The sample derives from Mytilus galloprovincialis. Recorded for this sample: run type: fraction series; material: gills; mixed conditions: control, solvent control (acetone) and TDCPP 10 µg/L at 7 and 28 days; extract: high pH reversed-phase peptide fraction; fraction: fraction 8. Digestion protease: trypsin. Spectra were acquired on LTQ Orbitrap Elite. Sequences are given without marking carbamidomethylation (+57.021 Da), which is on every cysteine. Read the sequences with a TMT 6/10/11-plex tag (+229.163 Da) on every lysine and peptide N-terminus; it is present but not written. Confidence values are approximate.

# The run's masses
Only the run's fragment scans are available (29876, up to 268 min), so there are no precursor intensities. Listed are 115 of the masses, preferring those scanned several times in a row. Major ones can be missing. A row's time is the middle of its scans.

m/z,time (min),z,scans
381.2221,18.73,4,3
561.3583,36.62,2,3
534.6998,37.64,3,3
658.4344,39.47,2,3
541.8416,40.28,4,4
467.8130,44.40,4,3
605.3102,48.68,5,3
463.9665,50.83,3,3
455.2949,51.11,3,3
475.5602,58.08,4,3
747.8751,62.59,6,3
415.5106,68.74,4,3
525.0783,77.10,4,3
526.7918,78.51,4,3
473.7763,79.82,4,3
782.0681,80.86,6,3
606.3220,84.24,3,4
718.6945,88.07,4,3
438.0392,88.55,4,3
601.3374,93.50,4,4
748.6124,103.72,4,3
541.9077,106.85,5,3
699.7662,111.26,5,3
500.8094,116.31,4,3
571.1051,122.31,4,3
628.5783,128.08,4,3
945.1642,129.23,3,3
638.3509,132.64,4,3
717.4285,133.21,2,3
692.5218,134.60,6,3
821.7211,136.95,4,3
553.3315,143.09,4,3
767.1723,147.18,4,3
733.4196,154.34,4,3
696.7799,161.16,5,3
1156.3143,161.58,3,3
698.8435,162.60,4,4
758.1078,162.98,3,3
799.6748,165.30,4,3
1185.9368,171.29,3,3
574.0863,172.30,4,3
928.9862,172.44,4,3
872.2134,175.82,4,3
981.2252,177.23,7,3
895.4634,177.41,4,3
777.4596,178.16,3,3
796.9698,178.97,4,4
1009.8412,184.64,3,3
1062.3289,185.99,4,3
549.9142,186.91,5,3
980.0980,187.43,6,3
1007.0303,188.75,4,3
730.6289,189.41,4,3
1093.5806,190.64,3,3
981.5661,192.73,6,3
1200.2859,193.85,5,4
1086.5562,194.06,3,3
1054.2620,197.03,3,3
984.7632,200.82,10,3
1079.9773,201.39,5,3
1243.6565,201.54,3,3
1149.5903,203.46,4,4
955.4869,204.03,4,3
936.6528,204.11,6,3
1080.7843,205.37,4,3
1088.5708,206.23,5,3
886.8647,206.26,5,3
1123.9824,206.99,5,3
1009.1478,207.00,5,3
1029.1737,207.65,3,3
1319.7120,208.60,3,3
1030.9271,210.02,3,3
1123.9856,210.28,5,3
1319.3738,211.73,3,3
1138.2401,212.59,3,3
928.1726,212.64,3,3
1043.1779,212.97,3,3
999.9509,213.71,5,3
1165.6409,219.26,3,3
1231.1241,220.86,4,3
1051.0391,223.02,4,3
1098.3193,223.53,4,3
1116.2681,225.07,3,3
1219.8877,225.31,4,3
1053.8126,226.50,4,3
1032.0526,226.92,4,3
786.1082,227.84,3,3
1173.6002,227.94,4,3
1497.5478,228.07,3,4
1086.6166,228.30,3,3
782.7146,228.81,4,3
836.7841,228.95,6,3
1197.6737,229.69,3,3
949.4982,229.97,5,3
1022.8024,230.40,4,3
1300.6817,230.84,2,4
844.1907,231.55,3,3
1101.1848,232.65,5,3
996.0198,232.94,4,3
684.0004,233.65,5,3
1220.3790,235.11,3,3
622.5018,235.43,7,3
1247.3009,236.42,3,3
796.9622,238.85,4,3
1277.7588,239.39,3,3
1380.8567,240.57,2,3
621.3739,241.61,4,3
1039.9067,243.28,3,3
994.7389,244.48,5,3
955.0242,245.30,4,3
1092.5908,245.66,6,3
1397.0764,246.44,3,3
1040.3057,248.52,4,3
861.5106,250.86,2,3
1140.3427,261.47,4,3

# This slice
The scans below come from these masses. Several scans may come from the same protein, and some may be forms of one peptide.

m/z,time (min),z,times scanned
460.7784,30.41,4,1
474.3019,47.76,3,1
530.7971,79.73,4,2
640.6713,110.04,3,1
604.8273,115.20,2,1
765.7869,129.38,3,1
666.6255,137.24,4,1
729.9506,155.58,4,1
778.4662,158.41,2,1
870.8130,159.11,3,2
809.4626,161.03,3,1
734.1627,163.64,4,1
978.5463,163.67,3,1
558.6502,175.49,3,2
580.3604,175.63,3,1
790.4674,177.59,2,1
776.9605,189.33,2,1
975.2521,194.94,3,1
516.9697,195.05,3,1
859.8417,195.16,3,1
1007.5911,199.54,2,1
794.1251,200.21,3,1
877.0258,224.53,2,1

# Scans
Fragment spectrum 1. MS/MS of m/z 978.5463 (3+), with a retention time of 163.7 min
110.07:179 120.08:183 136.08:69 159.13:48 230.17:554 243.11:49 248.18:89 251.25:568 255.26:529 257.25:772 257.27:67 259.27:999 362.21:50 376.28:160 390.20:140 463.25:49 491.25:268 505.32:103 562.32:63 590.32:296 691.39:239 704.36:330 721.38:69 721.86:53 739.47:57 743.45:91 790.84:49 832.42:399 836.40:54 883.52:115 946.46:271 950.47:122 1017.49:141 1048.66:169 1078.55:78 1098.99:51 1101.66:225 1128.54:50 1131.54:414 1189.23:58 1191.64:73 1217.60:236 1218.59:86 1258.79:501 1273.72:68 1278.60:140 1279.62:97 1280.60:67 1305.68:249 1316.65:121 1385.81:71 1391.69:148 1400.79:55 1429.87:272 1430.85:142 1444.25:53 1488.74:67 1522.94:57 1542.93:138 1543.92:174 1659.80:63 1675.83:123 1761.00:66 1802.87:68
Fragment annotation:
imm. F	120.08
whole tag	230.17
int(NQ)	243.11
a1	362.21
y1	376.28
b1	390.20
a2	463.25
b2	491.25
y2	505.32
a3	562.32
b3	590.32
y3	691.39
b4	704.36
b5	832.42
int(PLKWE)	883.52
b6	946.46
b7	1017.49
y4	1048.66
b8	1131.54
y6	1258.79
b9	1278.60
b10	1391.69
y8	1429.87
y9	1542.93
b13	1675.83
ID: CTVNQNANFLIGNPLKWEK (confidence 0.99)
From: CD80-like immunoglobulin C2-set domain-containing protein (MGAL_10B046992, A0A8B6GVE1)

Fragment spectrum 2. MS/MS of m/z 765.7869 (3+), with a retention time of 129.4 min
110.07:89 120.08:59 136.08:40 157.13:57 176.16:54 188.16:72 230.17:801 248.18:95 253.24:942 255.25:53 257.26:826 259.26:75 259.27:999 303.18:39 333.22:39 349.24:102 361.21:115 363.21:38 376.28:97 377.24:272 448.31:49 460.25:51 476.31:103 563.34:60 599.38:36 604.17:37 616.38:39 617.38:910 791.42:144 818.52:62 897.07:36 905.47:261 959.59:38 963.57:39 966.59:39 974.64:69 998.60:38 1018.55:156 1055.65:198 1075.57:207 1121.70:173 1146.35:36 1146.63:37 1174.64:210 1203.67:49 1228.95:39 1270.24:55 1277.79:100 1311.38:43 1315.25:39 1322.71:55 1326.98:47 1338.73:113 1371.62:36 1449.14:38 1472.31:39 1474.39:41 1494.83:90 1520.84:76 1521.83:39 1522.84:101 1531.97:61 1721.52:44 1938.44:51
Fragment annotation:
imm. F	120.08
whole tag	230.17
a1	349.24
y1	376.28
b1	377.24
a2	448.31
b2	476.31
b3	563.34
y4-H2O	599.38
y4	617.38
b7	791.42
b8	905.47
y5	974.64
b9	1018.55
b10	1075.57
y6	1121.70
b11	1174.64
y8	1277.79
ID: FVSGGGGNLGVFKPGSK (confidence 0.99)
From: Uncharacterized protein (MGAL_10B064854, A0A8B6CSW2)

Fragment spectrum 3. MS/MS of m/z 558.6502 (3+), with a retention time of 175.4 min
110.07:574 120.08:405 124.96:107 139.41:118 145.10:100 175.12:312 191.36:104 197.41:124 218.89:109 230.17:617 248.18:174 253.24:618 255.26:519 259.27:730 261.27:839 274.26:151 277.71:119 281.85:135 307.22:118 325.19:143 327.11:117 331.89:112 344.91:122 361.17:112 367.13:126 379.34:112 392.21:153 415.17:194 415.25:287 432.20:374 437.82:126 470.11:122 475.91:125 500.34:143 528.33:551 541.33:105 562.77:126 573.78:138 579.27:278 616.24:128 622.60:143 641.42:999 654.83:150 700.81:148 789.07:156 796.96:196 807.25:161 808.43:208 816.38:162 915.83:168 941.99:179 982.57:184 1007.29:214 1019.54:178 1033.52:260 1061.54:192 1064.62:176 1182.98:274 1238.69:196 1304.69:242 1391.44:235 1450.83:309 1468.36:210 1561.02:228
Fragment annotation:
imm. F	120.08
y1	175.12
whole tag	230.17
y3-NH3	415.17
b2	415.25
y3	432.20
a3	500.34
b3	528.33
y4	579.27
b4	641.42
y8	1033.52
ID: ANLLINNIFPCR (confidence 0.99)
From: Heparan sulfate proteoglycan 2 (Perlecan) (MGAL_10B082162, A0A8B6H9R0)

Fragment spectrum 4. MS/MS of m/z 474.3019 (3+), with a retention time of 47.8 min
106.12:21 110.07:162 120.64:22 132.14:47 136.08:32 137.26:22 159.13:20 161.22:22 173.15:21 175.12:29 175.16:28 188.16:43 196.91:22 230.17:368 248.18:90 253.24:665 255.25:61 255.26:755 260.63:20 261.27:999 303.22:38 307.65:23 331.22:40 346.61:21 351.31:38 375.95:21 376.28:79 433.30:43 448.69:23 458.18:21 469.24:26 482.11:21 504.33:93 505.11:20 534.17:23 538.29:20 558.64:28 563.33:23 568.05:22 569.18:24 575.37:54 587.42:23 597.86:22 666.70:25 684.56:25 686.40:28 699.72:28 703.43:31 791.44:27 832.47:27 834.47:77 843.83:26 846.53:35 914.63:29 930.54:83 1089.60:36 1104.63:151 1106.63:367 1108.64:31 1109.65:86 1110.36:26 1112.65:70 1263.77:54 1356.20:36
Fragment annotation:
whole tag	230.17
y1	376.28
y2	433.30
y3	504.33
y4	575.37
b1	587.42
y5-NH3	686.40
y5	703.43
y6	834.47
b3	846.53
ID: KMQAAGK (confidence 0.90)
From: Acyl-coenzyme A oxidase (MGAL_10B014494, A0A8B6F498)

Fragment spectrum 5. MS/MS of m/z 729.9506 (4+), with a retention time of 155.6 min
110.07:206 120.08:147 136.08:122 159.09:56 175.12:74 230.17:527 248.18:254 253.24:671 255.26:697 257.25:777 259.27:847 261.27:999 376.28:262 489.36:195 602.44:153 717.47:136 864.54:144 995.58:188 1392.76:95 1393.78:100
Fragment annotation:
imm. F	120.08
whole tag	230.17
y1	376.28
y2	489.36
y3	602.44
y4	717.47
y5	864.54
y6	995.58
ID: KEPVVVGKPNSVMFDLLK (confidence 0.90)
From: Phosphoglycolate phosphatase (MGAL_10B075493, A0A8B6F7N4)

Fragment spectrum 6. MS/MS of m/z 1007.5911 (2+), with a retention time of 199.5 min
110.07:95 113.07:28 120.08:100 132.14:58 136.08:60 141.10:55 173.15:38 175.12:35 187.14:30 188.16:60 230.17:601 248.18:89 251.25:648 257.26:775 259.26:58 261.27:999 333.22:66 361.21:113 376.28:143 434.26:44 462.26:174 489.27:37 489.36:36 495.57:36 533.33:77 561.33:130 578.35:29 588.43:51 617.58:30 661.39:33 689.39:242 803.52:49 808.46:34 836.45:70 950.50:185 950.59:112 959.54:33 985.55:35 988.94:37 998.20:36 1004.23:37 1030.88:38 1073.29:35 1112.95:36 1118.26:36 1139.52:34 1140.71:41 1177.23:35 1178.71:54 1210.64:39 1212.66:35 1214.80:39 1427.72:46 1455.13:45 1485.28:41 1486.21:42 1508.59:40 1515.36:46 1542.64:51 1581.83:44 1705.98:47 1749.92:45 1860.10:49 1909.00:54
Fragment annotation:
imm. F	120.08
whole tag	230.17
a1	333.22
b1	361.21
y1	376.28
a2	434.26
b2	462.26
y2	489.36
a3	533.33
b3	561.33
y3	588.43
a4	661.39
b4	689.39
y6	803.52
a5	808.46
b5	836.45
b6	950.50
y7	950.59
b8	1210.64
ID: MTVQFNLFGGTVLK as its M+1 isotope (confidence 0.90)
From: Acyl-coenzyme A oxidase (MGAL_10B014494, A0A8B6F498)

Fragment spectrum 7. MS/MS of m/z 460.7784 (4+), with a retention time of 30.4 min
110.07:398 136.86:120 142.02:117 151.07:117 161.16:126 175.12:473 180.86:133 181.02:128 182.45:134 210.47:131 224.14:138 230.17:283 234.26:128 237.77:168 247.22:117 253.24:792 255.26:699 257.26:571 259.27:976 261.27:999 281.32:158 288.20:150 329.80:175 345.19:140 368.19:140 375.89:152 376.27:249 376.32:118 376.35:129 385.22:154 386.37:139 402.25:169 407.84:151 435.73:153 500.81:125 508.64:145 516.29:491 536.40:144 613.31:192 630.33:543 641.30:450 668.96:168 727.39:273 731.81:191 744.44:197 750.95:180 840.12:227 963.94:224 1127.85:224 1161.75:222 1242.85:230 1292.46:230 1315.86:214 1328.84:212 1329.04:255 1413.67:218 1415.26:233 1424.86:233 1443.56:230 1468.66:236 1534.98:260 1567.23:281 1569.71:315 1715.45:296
Fragment annotation:
y1	175.12
whole tag	230.17
y2	288.20
y3-NH3	385.22
y3	402.25
y4	516.29
y5-NH3	613.31
y5	630.33
y6	727.39
ID: KRPTTAPNNNLR (confidence 0.90)
From: Coiled-coil domain-containing protein 77 (MGAL_10B032026, A0A8B6DQ87)

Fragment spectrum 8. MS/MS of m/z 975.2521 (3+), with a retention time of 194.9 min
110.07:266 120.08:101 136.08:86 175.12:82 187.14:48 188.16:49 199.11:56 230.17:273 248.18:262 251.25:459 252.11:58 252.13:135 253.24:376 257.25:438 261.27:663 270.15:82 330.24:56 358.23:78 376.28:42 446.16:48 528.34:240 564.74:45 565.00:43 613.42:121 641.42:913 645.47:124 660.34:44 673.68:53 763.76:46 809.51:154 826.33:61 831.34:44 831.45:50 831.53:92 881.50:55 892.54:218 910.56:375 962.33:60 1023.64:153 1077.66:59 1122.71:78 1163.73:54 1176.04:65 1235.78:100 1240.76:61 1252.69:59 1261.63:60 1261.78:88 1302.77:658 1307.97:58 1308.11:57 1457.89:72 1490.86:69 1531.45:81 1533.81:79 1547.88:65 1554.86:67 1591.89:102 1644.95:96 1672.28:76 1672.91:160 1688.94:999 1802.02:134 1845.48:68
Fragment annotation:
imm. F	120.08
y1	175.12
int(PT)	199.11
whole tag	230.17
int(PAT-H2O)	252.13
int(PAT)	270.15
a1	330.24
b1	358.23
b3	528.34
a4	613.42
b4	641.42
y3	645.47
b6	809.51
y5	831.53
b7-H2O	892.54
b7	910.56
b8	1023.64
y7	1077.66
b9	1122.71
b10	1235.78
y9	1302.77
y11	1490.86
y12	1591.89
y13	1688.94
y14	1802.02
ID: QLGLPATIVLPTSTPQFVADKLR (confidence 0.99)
From: L-serine ammonia-lyase (MGAL_10B011838, A0A8B6FST8)

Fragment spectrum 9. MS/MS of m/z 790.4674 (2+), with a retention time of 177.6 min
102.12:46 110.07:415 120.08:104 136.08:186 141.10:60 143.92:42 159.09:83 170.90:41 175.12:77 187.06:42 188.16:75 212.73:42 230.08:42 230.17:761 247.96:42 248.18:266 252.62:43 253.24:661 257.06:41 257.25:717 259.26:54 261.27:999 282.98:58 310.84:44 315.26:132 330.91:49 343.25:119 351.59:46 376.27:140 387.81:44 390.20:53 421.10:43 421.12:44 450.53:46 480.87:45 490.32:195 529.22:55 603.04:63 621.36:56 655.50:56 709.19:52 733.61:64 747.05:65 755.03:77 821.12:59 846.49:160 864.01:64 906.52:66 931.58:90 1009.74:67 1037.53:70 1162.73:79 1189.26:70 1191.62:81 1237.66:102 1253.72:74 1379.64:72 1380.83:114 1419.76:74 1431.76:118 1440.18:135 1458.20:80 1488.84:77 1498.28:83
Fragment annotation:
imm. F	120.08
whole tag	230.17
a1	315.26
b1	343.25
y1	376.27
b2	490.32
y3	621.36
b5	846.49
y8	1237.66
ID: IFIENLMNK (confidence 0.90)
From: E3 ubiquitin-protein ligase CBL (MGAL_10B064569, A0A8B6DER6)

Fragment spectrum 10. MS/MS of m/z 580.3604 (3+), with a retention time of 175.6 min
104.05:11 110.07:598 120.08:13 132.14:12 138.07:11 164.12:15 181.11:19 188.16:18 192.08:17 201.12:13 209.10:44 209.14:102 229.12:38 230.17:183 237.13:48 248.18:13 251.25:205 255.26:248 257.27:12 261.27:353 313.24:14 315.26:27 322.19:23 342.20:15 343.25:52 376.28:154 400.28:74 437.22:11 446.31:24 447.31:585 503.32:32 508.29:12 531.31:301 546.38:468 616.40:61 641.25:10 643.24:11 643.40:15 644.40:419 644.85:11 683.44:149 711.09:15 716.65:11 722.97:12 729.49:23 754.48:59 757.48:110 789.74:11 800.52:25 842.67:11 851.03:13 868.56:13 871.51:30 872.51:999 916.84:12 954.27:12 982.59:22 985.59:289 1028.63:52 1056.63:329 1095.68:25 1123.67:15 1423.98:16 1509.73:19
Fragment annotation:
imm. M	104.05
imm. H	110.07
int(AH-CO)	181.11
int(ID-CO)	201.12
int(AH)	209.10
int(HV-CO)	209.14
int(ID)	229.12
whole tag	230.17
int(HV)	237.13
a1	315.26
int(LAH)	322.19
int(IID)	342.20
b1	343.25
y1	376.28
b2	400.28
int(DLAH)	437.22
y2	447.31
a3	503.32
b3	531.31
y3	546.38
a4	616.40
b4	644.40
y4	683.44
a5	729.49
y5	754.48
b5	757.48
b6	872.51
y7	982.59
b7	985.59
a8	1028.63
b8	1056.63
y8	1095.68
ID: LGMIIDLAHVAK (confidence 0.99)
From: Dipeptidase (MGAL_10B022806, A0A8B6DQE9)

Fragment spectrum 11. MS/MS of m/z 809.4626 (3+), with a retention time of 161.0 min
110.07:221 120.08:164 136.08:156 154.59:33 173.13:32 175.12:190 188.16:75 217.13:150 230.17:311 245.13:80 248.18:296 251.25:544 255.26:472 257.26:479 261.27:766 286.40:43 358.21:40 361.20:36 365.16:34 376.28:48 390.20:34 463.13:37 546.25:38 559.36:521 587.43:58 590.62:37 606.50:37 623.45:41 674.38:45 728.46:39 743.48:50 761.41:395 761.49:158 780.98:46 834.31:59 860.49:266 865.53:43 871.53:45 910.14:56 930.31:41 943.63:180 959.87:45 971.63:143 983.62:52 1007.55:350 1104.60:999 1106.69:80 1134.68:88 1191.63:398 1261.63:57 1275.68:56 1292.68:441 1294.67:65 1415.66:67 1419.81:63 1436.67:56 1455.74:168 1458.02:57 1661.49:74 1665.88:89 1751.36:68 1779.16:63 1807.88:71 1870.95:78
Fragment annotation:
imm. F	120.08
imm. Y	136.08
y1	175.12
int(PF-CO)	217.13
whole tag	230.17
int(PF)	245.13
y3-NH3	358.21
int(PFVSD)	546.25
y5	559.36
b1	587.43
y6	674.38
b3-H2O	743.48
y7	761.41
b3	761.49
y8	860.49
a5	943.63
b5	971.63
y9	1007.55
y10	1104.60
a6	1106.69
b6	1134.68
y11	1191.63
y12	1292.68
b9	1419.81
y13	1455.74
y15	1665.88
ID: KSSPLYTSPFVSDLASLR (confidence 0.99)
From: Uncharacterized protein (MGAL_10B043929, A0A8B6GYH4)

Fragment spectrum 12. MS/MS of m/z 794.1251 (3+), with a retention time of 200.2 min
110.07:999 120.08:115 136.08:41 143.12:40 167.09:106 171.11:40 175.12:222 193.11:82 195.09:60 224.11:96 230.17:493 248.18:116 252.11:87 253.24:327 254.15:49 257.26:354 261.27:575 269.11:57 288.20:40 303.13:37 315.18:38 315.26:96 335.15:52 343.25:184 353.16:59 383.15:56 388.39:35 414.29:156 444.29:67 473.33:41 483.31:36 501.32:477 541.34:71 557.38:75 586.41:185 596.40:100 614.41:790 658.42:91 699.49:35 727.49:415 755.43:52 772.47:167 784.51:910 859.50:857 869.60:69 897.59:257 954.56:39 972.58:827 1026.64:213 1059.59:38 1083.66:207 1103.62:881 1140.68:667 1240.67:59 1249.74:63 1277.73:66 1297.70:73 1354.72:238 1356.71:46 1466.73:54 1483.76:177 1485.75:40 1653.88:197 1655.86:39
Fragment annotation:
imm. H	110.07
int(IG-CO)	143.12
int(GH-CO)	167.09
int(IG)	171.11
y1	175.12
int(GH)	195.09
whole tag	230.17
int(GGH)	252.11
int(HM)	269.11
y2	288.20
int(SNT)	303.13
a1	315.26
b1	343.25
int(GGHM)	383.15
b2	414.29
y4	444.29
a3	473.33
b3-H2O	483.31
b3	501.32
y5	557.38
a4	586.41
b4-H2O	596.40
b4	614.41
y6	658.42
a5	699.49
b5	727.49
y7-NH3	755.43
y7	772.47
b6	784.51
y8	859.50
a7	869.60
b7	897.59
y9	972.58
b8	1026.64
b9	1083.66
y10	1103.62
b10	1140.68
y11	1240.67
a11	1249.74
b11	1277.73
y12	1297.70
y13	1354.72
y14-NH3	1466.73
y14	1483.76
y16	1653.88
ID: IASLIGLEGGHMISNTLGVLR (confidence 0.99)
From: Dipeptidase (MGAL_10B022806, A0A8B6DQE9)

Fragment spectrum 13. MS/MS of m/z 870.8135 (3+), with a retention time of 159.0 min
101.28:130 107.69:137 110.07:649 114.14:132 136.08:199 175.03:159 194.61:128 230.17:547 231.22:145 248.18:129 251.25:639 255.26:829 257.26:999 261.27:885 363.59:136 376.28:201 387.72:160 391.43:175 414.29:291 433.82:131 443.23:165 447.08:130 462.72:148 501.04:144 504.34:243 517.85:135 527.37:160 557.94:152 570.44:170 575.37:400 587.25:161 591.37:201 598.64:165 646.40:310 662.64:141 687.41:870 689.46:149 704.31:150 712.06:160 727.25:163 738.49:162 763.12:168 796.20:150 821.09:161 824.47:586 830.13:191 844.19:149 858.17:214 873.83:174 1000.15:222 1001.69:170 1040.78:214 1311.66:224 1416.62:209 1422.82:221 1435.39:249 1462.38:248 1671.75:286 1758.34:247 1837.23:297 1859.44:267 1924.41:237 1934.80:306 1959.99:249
Fragment annotation:
imm. H	110.07
whole tag	230.17
y1	376.28
b2	414.29
y2	504.34
b3	527.37
y3	575.37
y4	646.40
b4	687.41
b5	824.47
b9	1311.66
ID: ALLCHLCVDLLNGQQAAQK (confidence 0.99)
From: Alpha-soluble NSF attachment protein (MGAL_10B080454, A0A8B6BFS9)

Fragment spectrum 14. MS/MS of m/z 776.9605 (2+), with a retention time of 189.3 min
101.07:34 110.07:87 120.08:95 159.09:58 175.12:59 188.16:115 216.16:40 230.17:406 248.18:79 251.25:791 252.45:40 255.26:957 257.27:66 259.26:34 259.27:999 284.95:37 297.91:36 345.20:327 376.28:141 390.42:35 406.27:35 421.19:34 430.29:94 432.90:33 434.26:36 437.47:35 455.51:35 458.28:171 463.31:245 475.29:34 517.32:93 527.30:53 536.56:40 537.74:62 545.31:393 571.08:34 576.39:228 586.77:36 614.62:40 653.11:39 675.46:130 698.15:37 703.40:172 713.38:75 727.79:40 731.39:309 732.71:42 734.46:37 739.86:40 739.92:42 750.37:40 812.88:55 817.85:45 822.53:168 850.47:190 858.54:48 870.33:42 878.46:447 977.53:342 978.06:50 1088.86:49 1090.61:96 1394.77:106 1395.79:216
Fragment annotation:
imm. F	120.08
imm. W	159.09
whole tag	230.17
b1	345.20
y1	376.28
int(SWF)	421.19
a2	430.29
b2	458.28
y2	463.31
a3	517.32
b3-H2O	527.30
b3	545.31
y3	576.39
y4	675.46
a4	703.40
b4-H2O	713.38
b4	731.39
y5	822.53
a5	850.47
b5	878.46
b6	977.53
b7	1090.61
ID: DLSWFVISK (confidence 0.99)
From: Acyl-coenzyme A oxidase (MGAL_10B014494, A0A8B6F498)

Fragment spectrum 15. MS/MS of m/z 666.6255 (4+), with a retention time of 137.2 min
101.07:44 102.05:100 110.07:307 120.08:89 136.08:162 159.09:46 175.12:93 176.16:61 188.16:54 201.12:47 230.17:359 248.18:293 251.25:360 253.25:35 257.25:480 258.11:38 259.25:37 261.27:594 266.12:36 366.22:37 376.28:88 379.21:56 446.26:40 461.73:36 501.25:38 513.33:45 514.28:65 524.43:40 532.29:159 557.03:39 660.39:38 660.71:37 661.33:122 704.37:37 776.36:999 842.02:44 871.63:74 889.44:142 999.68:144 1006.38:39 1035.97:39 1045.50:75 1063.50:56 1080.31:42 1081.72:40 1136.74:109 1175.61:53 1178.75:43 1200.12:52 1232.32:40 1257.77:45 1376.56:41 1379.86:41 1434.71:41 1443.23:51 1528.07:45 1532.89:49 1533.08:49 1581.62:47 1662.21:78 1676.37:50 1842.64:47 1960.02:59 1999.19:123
Fragment annotation:
imm. Q	101.07
imm. E	102.05
imm. H	110.07
imm. Y	136.08
y1	175.12
whole tag	230.17
int(LHQ)	379.21
int(SYLH)	501.25
b3-H2O	514.28
b3	532.29
b4	661.33
b5	776.36
y5	871.63
b6	889.44
y6	999.68
b8-H2O	1045.50
b8	1063.50
y7	1136.74
ID: SQSEDLSSTSYLHQLLLKR (confidence 0.99)
From: Acyl-coenzyme A oxidase (MGAL_10B014494, A0A8B6F498)

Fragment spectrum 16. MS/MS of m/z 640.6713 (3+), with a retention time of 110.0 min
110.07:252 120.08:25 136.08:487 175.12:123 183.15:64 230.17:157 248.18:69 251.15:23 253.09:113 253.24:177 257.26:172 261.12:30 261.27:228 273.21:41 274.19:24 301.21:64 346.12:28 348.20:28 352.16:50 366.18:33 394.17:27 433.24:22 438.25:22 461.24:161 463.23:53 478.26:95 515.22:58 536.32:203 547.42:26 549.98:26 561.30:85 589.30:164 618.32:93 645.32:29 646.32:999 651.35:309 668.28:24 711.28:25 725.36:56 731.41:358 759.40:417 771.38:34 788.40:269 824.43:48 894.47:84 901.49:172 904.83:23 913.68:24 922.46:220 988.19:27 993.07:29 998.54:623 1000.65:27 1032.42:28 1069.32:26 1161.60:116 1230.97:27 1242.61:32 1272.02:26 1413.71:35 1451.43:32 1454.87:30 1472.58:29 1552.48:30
Fragment annotation:
imm. H	110.07
imm. Y	136.08
y1	175.12
whole tag	230.17
int(LH)	251.15
int(HD)	253.09
int(YP)	261.12
a1	273.21
y2	274.19
b1	301.21
int(CQG)	346.12
int(PLH)	348.20
int(HDV)	352.16
int(LHD)	366.18
a2	433.24
b2	461.24
int(PLHD)	463.23
int(HDVY)	515.22
y4	536.32
a3	561.30
b3	589.30
a4	618.32
b4	646.32
y5	651.35
int(PLHDVY)	725.36
a5	731.41
b5	759.40
y6-NH3	771.38
y6	788.40
a6	894.47
y7	901.49
b6	922.46
y8	998.54
y9	1161.60
ID: ACQGIYPLHDVYVR (confidence 0.99)
From: Small ribosomal subunit protein eS1 (MGAL_10B057105, A0A8B6CX88)

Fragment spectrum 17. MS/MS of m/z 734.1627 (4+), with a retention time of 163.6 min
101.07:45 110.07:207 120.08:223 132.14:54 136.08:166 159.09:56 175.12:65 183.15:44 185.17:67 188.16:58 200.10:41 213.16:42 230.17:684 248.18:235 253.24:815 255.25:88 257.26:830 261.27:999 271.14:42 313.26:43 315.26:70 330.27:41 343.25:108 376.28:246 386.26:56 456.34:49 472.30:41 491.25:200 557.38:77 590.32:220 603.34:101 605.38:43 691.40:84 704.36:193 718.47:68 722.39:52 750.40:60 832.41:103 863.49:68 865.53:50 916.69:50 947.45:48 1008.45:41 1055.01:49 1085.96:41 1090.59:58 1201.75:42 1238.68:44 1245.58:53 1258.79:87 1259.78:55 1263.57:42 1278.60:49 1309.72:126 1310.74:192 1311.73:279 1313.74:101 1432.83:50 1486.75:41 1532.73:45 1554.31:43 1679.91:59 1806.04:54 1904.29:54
The same neutral mass as scan 1, at another charge and at about the same time. Recurring here: that scan's b2, b3, b4, b5, b9, y1, y3 and y6.
Fragment annotation:
imm. Q	101.07
imm. F	120.08
imm. W	159.09
whole tag	230.17
y1	376.28
b2	491.25
b3	590.32
y3	691.40
b4	704.36
b5	832.41
y6	1258.79
b9	1278.60
b11-H2O	1486.75
ID: CTVNQNANFLIGNPLKWEK (confidence 0.90)
From: CD80-like immunoglobulin C2-set domain-containing protein (MGAL_10B046992, A0A8B6GVE1)

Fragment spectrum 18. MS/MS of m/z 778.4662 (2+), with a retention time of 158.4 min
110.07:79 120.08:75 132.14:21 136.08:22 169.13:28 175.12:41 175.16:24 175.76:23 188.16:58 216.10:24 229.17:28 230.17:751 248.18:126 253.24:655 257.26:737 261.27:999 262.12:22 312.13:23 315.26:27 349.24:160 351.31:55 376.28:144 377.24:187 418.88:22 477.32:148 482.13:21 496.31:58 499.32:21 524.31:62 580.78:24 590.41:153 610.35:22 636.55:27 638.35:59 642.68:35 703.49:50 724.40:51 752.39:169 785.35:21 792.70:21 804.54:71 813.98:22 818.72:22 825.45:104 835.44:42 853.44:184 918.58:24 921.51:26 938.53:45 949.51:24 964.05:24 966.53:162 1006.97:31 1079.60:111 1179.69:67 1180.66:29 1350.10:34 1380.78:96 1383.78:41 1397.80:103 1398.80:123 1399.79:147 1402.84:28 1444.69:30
Fragment annotation:
imm. F	120.08
whole tag	230.17
a1	349.24
y1	376.28
b1	377.24
y2	477.32
a2	496.31
b2	524.31
y3	590.41
a3	610.35
b3	638.35
y4	703.49
a4	724.40
b4	752.39
y5	804.54
a5	825.45
b5-H2O	835.44
b5	853.44
y6	918.58
a6	938.53
b6	966.53
b7	1079.60
y8	1179.69
b8	1180.66
ID: FFNNTLLTK (confidence 0.99)
From: Nucleosome assembly protein 1-like 1 (MGAL_10B091183, A0A8B6DP77)

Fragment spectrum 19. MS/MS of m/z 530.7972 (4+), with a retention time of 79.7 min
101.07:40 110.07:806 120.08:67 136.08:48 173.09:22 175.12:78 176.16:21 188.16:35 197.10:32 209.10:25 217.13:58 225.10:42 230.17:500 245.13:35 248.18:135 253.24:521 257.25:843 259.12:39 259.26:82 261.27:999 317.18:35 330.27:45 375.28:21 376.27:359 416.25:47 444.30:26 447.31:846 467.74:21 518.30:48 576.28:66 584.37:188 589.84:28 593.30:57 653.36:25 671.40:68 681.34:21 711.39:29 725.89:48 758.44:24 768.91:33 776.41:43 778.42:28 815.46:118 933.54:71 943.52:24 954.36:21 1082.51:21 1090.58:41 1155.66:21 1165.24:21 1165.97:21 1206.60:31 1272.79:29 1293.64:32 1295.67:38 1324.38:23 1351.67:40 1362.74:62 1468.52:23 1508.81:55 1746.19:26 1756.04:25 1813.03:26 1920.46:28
Fragment annotation:
imm. Q	101.07
imm. H	110.07
imm. F	120.08
whole tag	230.17
y1	376.27
b1	416.25
y2	447.31
b2	576.28
y3	584.37
b6^2+	653.36
y4	671.40
y5	758.44
b9^2+	768.91
y6	815.46
b3	933.54
y7	943.52
y8	1090.58
b7	1362.74
ID: WCKPFQGSSHAK (confidence 0.99)
From: Small ribosomal subunit protein uS12 (MGAL_10B005683, A0A8B6DVT2)

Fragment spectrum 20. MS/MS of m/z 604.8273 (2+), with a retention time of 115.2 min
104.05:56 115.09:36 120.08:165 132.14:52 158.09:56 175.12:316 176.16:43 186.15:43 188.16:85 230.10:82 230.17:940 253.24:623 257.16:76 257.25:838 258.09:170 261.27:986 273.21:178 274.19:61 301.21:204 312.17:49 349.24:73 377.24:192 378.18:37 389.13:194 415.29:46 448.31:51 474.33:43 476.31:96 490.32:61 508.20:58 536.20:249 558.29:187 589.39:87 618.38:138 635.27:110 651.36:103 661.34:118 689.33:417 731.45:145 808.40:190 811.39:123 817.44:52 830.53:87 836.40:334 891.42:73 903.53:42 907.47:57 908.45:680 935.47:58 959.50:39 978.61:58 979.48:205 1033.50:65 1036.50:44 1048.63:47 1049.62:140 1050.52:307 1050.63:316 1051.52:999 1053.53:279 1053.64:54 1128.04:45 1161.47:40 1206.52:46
Fragment annotation:
imm. M	104.05
imm. F	120.08
y1-NH3	158.09
y1	175.12
whole tag	230.17
y2-NH3	257.16
a1	273.21
y2	274.19
b1	301.21
int(MFV)	378.18
int(PCM)	389.13
int(PCMF)	536.20
b3	558.29
int(PCMFV)	635.27
y5	651.36
a4	661.34
b4	689.33
a5	808.40
y6	811.39
b5	836.40
y7-NH3	891.42
a6	907.47
y7	908.45
b6	935.47
ID: APCMFVVR (confidence 0.99)
From: Small ribosomal subunit protein eS1 (MGAL_10B057105, A0A8B6CX88)

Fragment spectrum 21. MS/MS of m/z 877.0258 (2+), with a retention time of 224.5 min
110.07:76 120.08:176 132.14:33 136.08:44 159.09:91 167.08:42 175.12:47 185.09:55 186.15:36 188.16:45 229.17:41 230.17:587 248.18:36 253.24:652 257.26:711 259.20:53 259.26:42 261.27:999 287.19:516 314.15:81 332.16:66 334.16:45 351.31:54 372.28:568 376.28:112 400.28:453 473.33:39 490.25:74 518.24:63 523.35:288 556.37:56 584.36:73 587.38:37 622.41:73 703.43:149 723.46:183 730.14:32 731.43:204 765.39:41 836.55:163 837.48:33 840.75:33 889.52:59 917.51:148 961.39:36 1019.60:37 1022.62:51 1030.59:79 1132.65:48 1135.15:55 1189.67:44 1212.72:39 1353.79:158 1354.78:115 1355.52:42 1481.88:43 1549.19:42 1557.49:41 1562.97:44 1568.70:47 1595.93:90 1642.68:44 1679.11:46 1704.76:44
Fragment annotation:
imm. F	120.08
imm. W	159.09
int(PS-H2O)	167.08
int(PS)	185.09
whole tag	230.17
a1	259.20
b1	287.19
int(PSF-H2O)	314.15
int(PSF)	332.16
int(FW)	334.16
a2	372.28
y1	376.28
b2	400.28
int(PSFW)	518.24
y2	523.35
a4	556.37
b4	584.36
y3	622.41
a5	703.43
y4	723.46
b5	731.43
y5	836.55
a6	889.52
b6	917.51
y6	1022.62
b7	1030.59
y9	1353.79
ID: GIPSFWLTVFK (confidence 0.99)
From: Nucleosome assembly protein 1-like 1 (MGAL_10B091183, A0A8B6DP77)

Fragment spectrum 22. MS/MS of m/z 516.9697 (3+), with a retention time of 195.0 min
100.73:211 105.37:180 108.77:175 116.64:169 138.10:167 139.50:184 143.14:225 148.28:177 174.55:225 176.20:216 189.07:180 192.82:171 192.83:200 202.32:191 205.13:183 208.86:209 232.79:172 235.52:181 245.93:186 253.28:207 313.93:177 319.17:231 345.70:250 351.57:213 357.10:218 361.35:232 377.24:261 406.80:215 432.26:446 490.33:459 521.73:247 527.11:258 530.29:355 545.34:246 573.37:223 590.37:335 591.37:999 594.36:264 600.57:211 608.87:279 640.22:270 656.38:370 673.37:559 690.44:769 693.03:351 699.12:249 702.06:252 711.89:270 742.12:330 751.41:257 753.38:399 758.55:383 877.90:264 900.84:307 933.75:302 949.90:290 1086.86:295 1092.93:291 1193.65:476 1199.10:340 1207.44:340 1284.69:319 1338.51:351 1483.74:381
Fragment annotation:
y3	319.17
b1	377.24
y4	432.26
b2	490.33
y10^2+	530.29
y5	545.34
b3-H2O	573.37
b3	591.37
y6-NH3	656.38
b4	690.44
ID: FLTVADQLLSGR (confidence 0.99)
From: Acyl-coenzyme A oxidase (MGAL_10B014494, A0A8B6F498)

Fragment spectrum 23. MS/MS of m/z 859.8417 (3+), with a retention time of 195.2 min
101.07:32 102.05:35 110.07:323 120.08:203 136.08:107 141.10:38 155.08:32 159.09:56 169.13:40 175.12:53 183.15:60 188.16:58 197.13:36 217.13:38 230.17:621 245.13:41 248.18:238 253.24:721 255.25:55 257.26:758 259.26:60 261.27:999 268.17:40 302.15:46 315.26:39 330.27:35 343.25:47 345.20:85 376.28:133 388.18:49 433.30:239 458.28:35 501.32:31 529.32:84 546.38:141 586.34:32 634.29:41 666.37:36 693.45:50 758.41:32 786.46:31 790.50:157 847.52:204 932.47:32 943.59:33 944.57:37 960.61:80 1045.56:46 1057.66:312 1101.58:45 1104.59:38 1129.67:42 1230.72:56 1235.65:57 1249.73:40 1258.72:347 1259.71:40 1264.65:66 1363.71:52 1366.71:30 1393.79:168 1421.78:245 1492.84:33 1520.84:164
Fragment annotation:
imm. Q	101.07
imm. E	102.05
imm. F	120.08
imm. Y	136.08
imm. W	159.09
whole tag	230.17
int(PLG)	268.17
int(GPF)	302.15
b1	345.20
y1	376.28
y2	433.30
b2	458.28
y3	546.38
b3	586.34
y4	693.45
y5	790.50
y6	847.52
b4	943.59
y7	960.61
y8	1057.66
b5	1129.67
a6	1230.72
b6	1258.72
a7	1393.79
b7	1421.78
b8	1520.84
ID: DIQKWEYVPLGPFLGK (confidence 0.99)
From: Fumarylacetoacetase (MGAL_10B012253, A0A8B6HBA9)

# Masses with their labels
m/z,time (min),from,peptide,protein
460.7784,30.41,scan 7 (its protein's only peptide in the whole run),KRPTTAPNNNLR,Coiled-coil domain-containing protein 77 (A0A8B6DQ87) (rests on one peptide)
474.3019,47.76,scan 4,KMQAAGK,Acyl-coenzyme A oxidase (A0A8B6F498)
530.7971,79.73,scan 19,WCKPFQGSSHAK,Small ribosomal subunit protein uS12 (A0A8B6DVT2)
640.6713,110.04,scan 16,ACQGIYPLHDVYVR,Small ribosomal subunit protein eS1 (A0A8B6CX88)
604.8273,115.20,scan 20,APCMFVVR,Small ribosomal subunit protein eS1 (A0A8B6CX88)
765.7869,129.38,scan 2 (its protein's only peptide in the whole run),FVSGGGGNLGVFKPGSK,Uncharacterized protein (A0A8B6CSW2) (rests on one peptide)
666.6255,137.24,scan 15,SQSEDLSSTSYLHQLLLKR,Acyl-coenzyme A oxidase (A0A8B6F498)
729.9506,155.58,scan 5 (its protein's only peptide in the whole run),KEPVVVGKPNSVMFDLLK,Phosphoglycolate phosphatase (A0A8B6F7N4) (rests on one peptide)
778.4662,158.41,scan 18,FFNNTLLTK,Nucleosome assembly protein 1-like 1 (A0A8B6DP77)
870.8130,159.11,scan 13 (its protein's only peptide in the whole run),ALLCHLCVDLLNGQQAAQK,Alpha-soluble NSF attachment protein (A0A8B6BFS9) (rests on one peptide)
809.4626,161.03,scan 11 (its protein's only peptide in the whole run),KSSPLYTSPFVSDLASLR,Uncharacterized protein (A0A8B6GYH4) (rests on one peptide)
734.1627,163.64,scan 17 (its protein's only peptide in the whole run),CTVNQNANFLIGNPLKWEK,CD80-like immunoglobulin C2-set domain-containing protein (A0A8B6GVE1) (rests on one peptide)
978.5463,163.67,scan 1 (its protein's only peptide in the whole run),CTVNQNANFLIGNPLKWEK,CD80-like immunoglobulin C2-set domain-containing protein (A0A8B6GVE1) (rests on one peptide)
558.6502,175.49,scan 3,ANLLINNIFPCR,Heparan sulfate proteoglycan 2 (Perlecan) (A0A8B6H9R0)
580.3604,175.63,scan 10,LGMIIDLAHVAK,Dipeptidase (A0A8B6DQE9)
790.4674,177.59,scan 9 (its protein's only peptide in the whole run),IFIENLMNK,E3 ubiquitin-protein ligase CBL (A0A8B6DER6) (rests on one peptide)
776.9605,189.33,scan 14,DLSWFVISK,Acyl-coenzyme A oxidase (A0A8B6F498)
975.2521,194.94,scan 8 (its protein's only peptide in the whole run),QLGLPATIVLPTSTPQFVADKLR,L-serine ammonia-lyase (A0A8B6FST8) (rests on one peptide)
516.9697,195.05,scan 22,FLTVADQLLSGR,Acyl-coenzyme A oxidase (A0A8B6F498)
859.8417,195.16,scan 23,DIQKWEYVPLGPFLGK,Fumarylacetoacetase (A0A8B6HBA9)
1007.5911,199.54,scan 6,MTVQFNLFGGTVLK as its M+1 isotope,Acyl-coenzyme A oxidase (A0A8B6F498)
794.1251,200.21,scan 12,IASLIGLEGGHMISNTLGVLR,Dipeptidase (A0A8B6DQE9)
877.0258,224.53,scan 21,GIPSFWLTVFK,Nucleosome assembly protein 1-like 1 (A0A8B6DP77)

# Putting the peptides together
- Scans 4, 6, 14, 15 and 22: 5 peptides of Acyl-coenzyme A oxidase (MGAL_10B014494, A0A8B6F498). These scans cover residues 146-159, 321-332, 491-509, 520-526 and 587-595 of its 655 residues.
- Scans 10 and 12: 2 peptides of Dipeptidase (MGAL_10B022806, A0A8B6DQE9). These scans cover residues 196-216 and 267-278 of its 452 residues.
- Scans 16 and 20: 2 peptides of Small ribosomal subunit protein eS1 (MGAL_10B057105, A0A8B6CX88). These scans cover residues 18-25 and 183-196 of its 246 residues.
- Scans 18 and 21: 2 peptides of Nucleosome assembly protein 1-like 1 (MGAL_10B091183, A0A8B6DP77). These scans cover residues 251-261 and 307-315 of its 474 residues.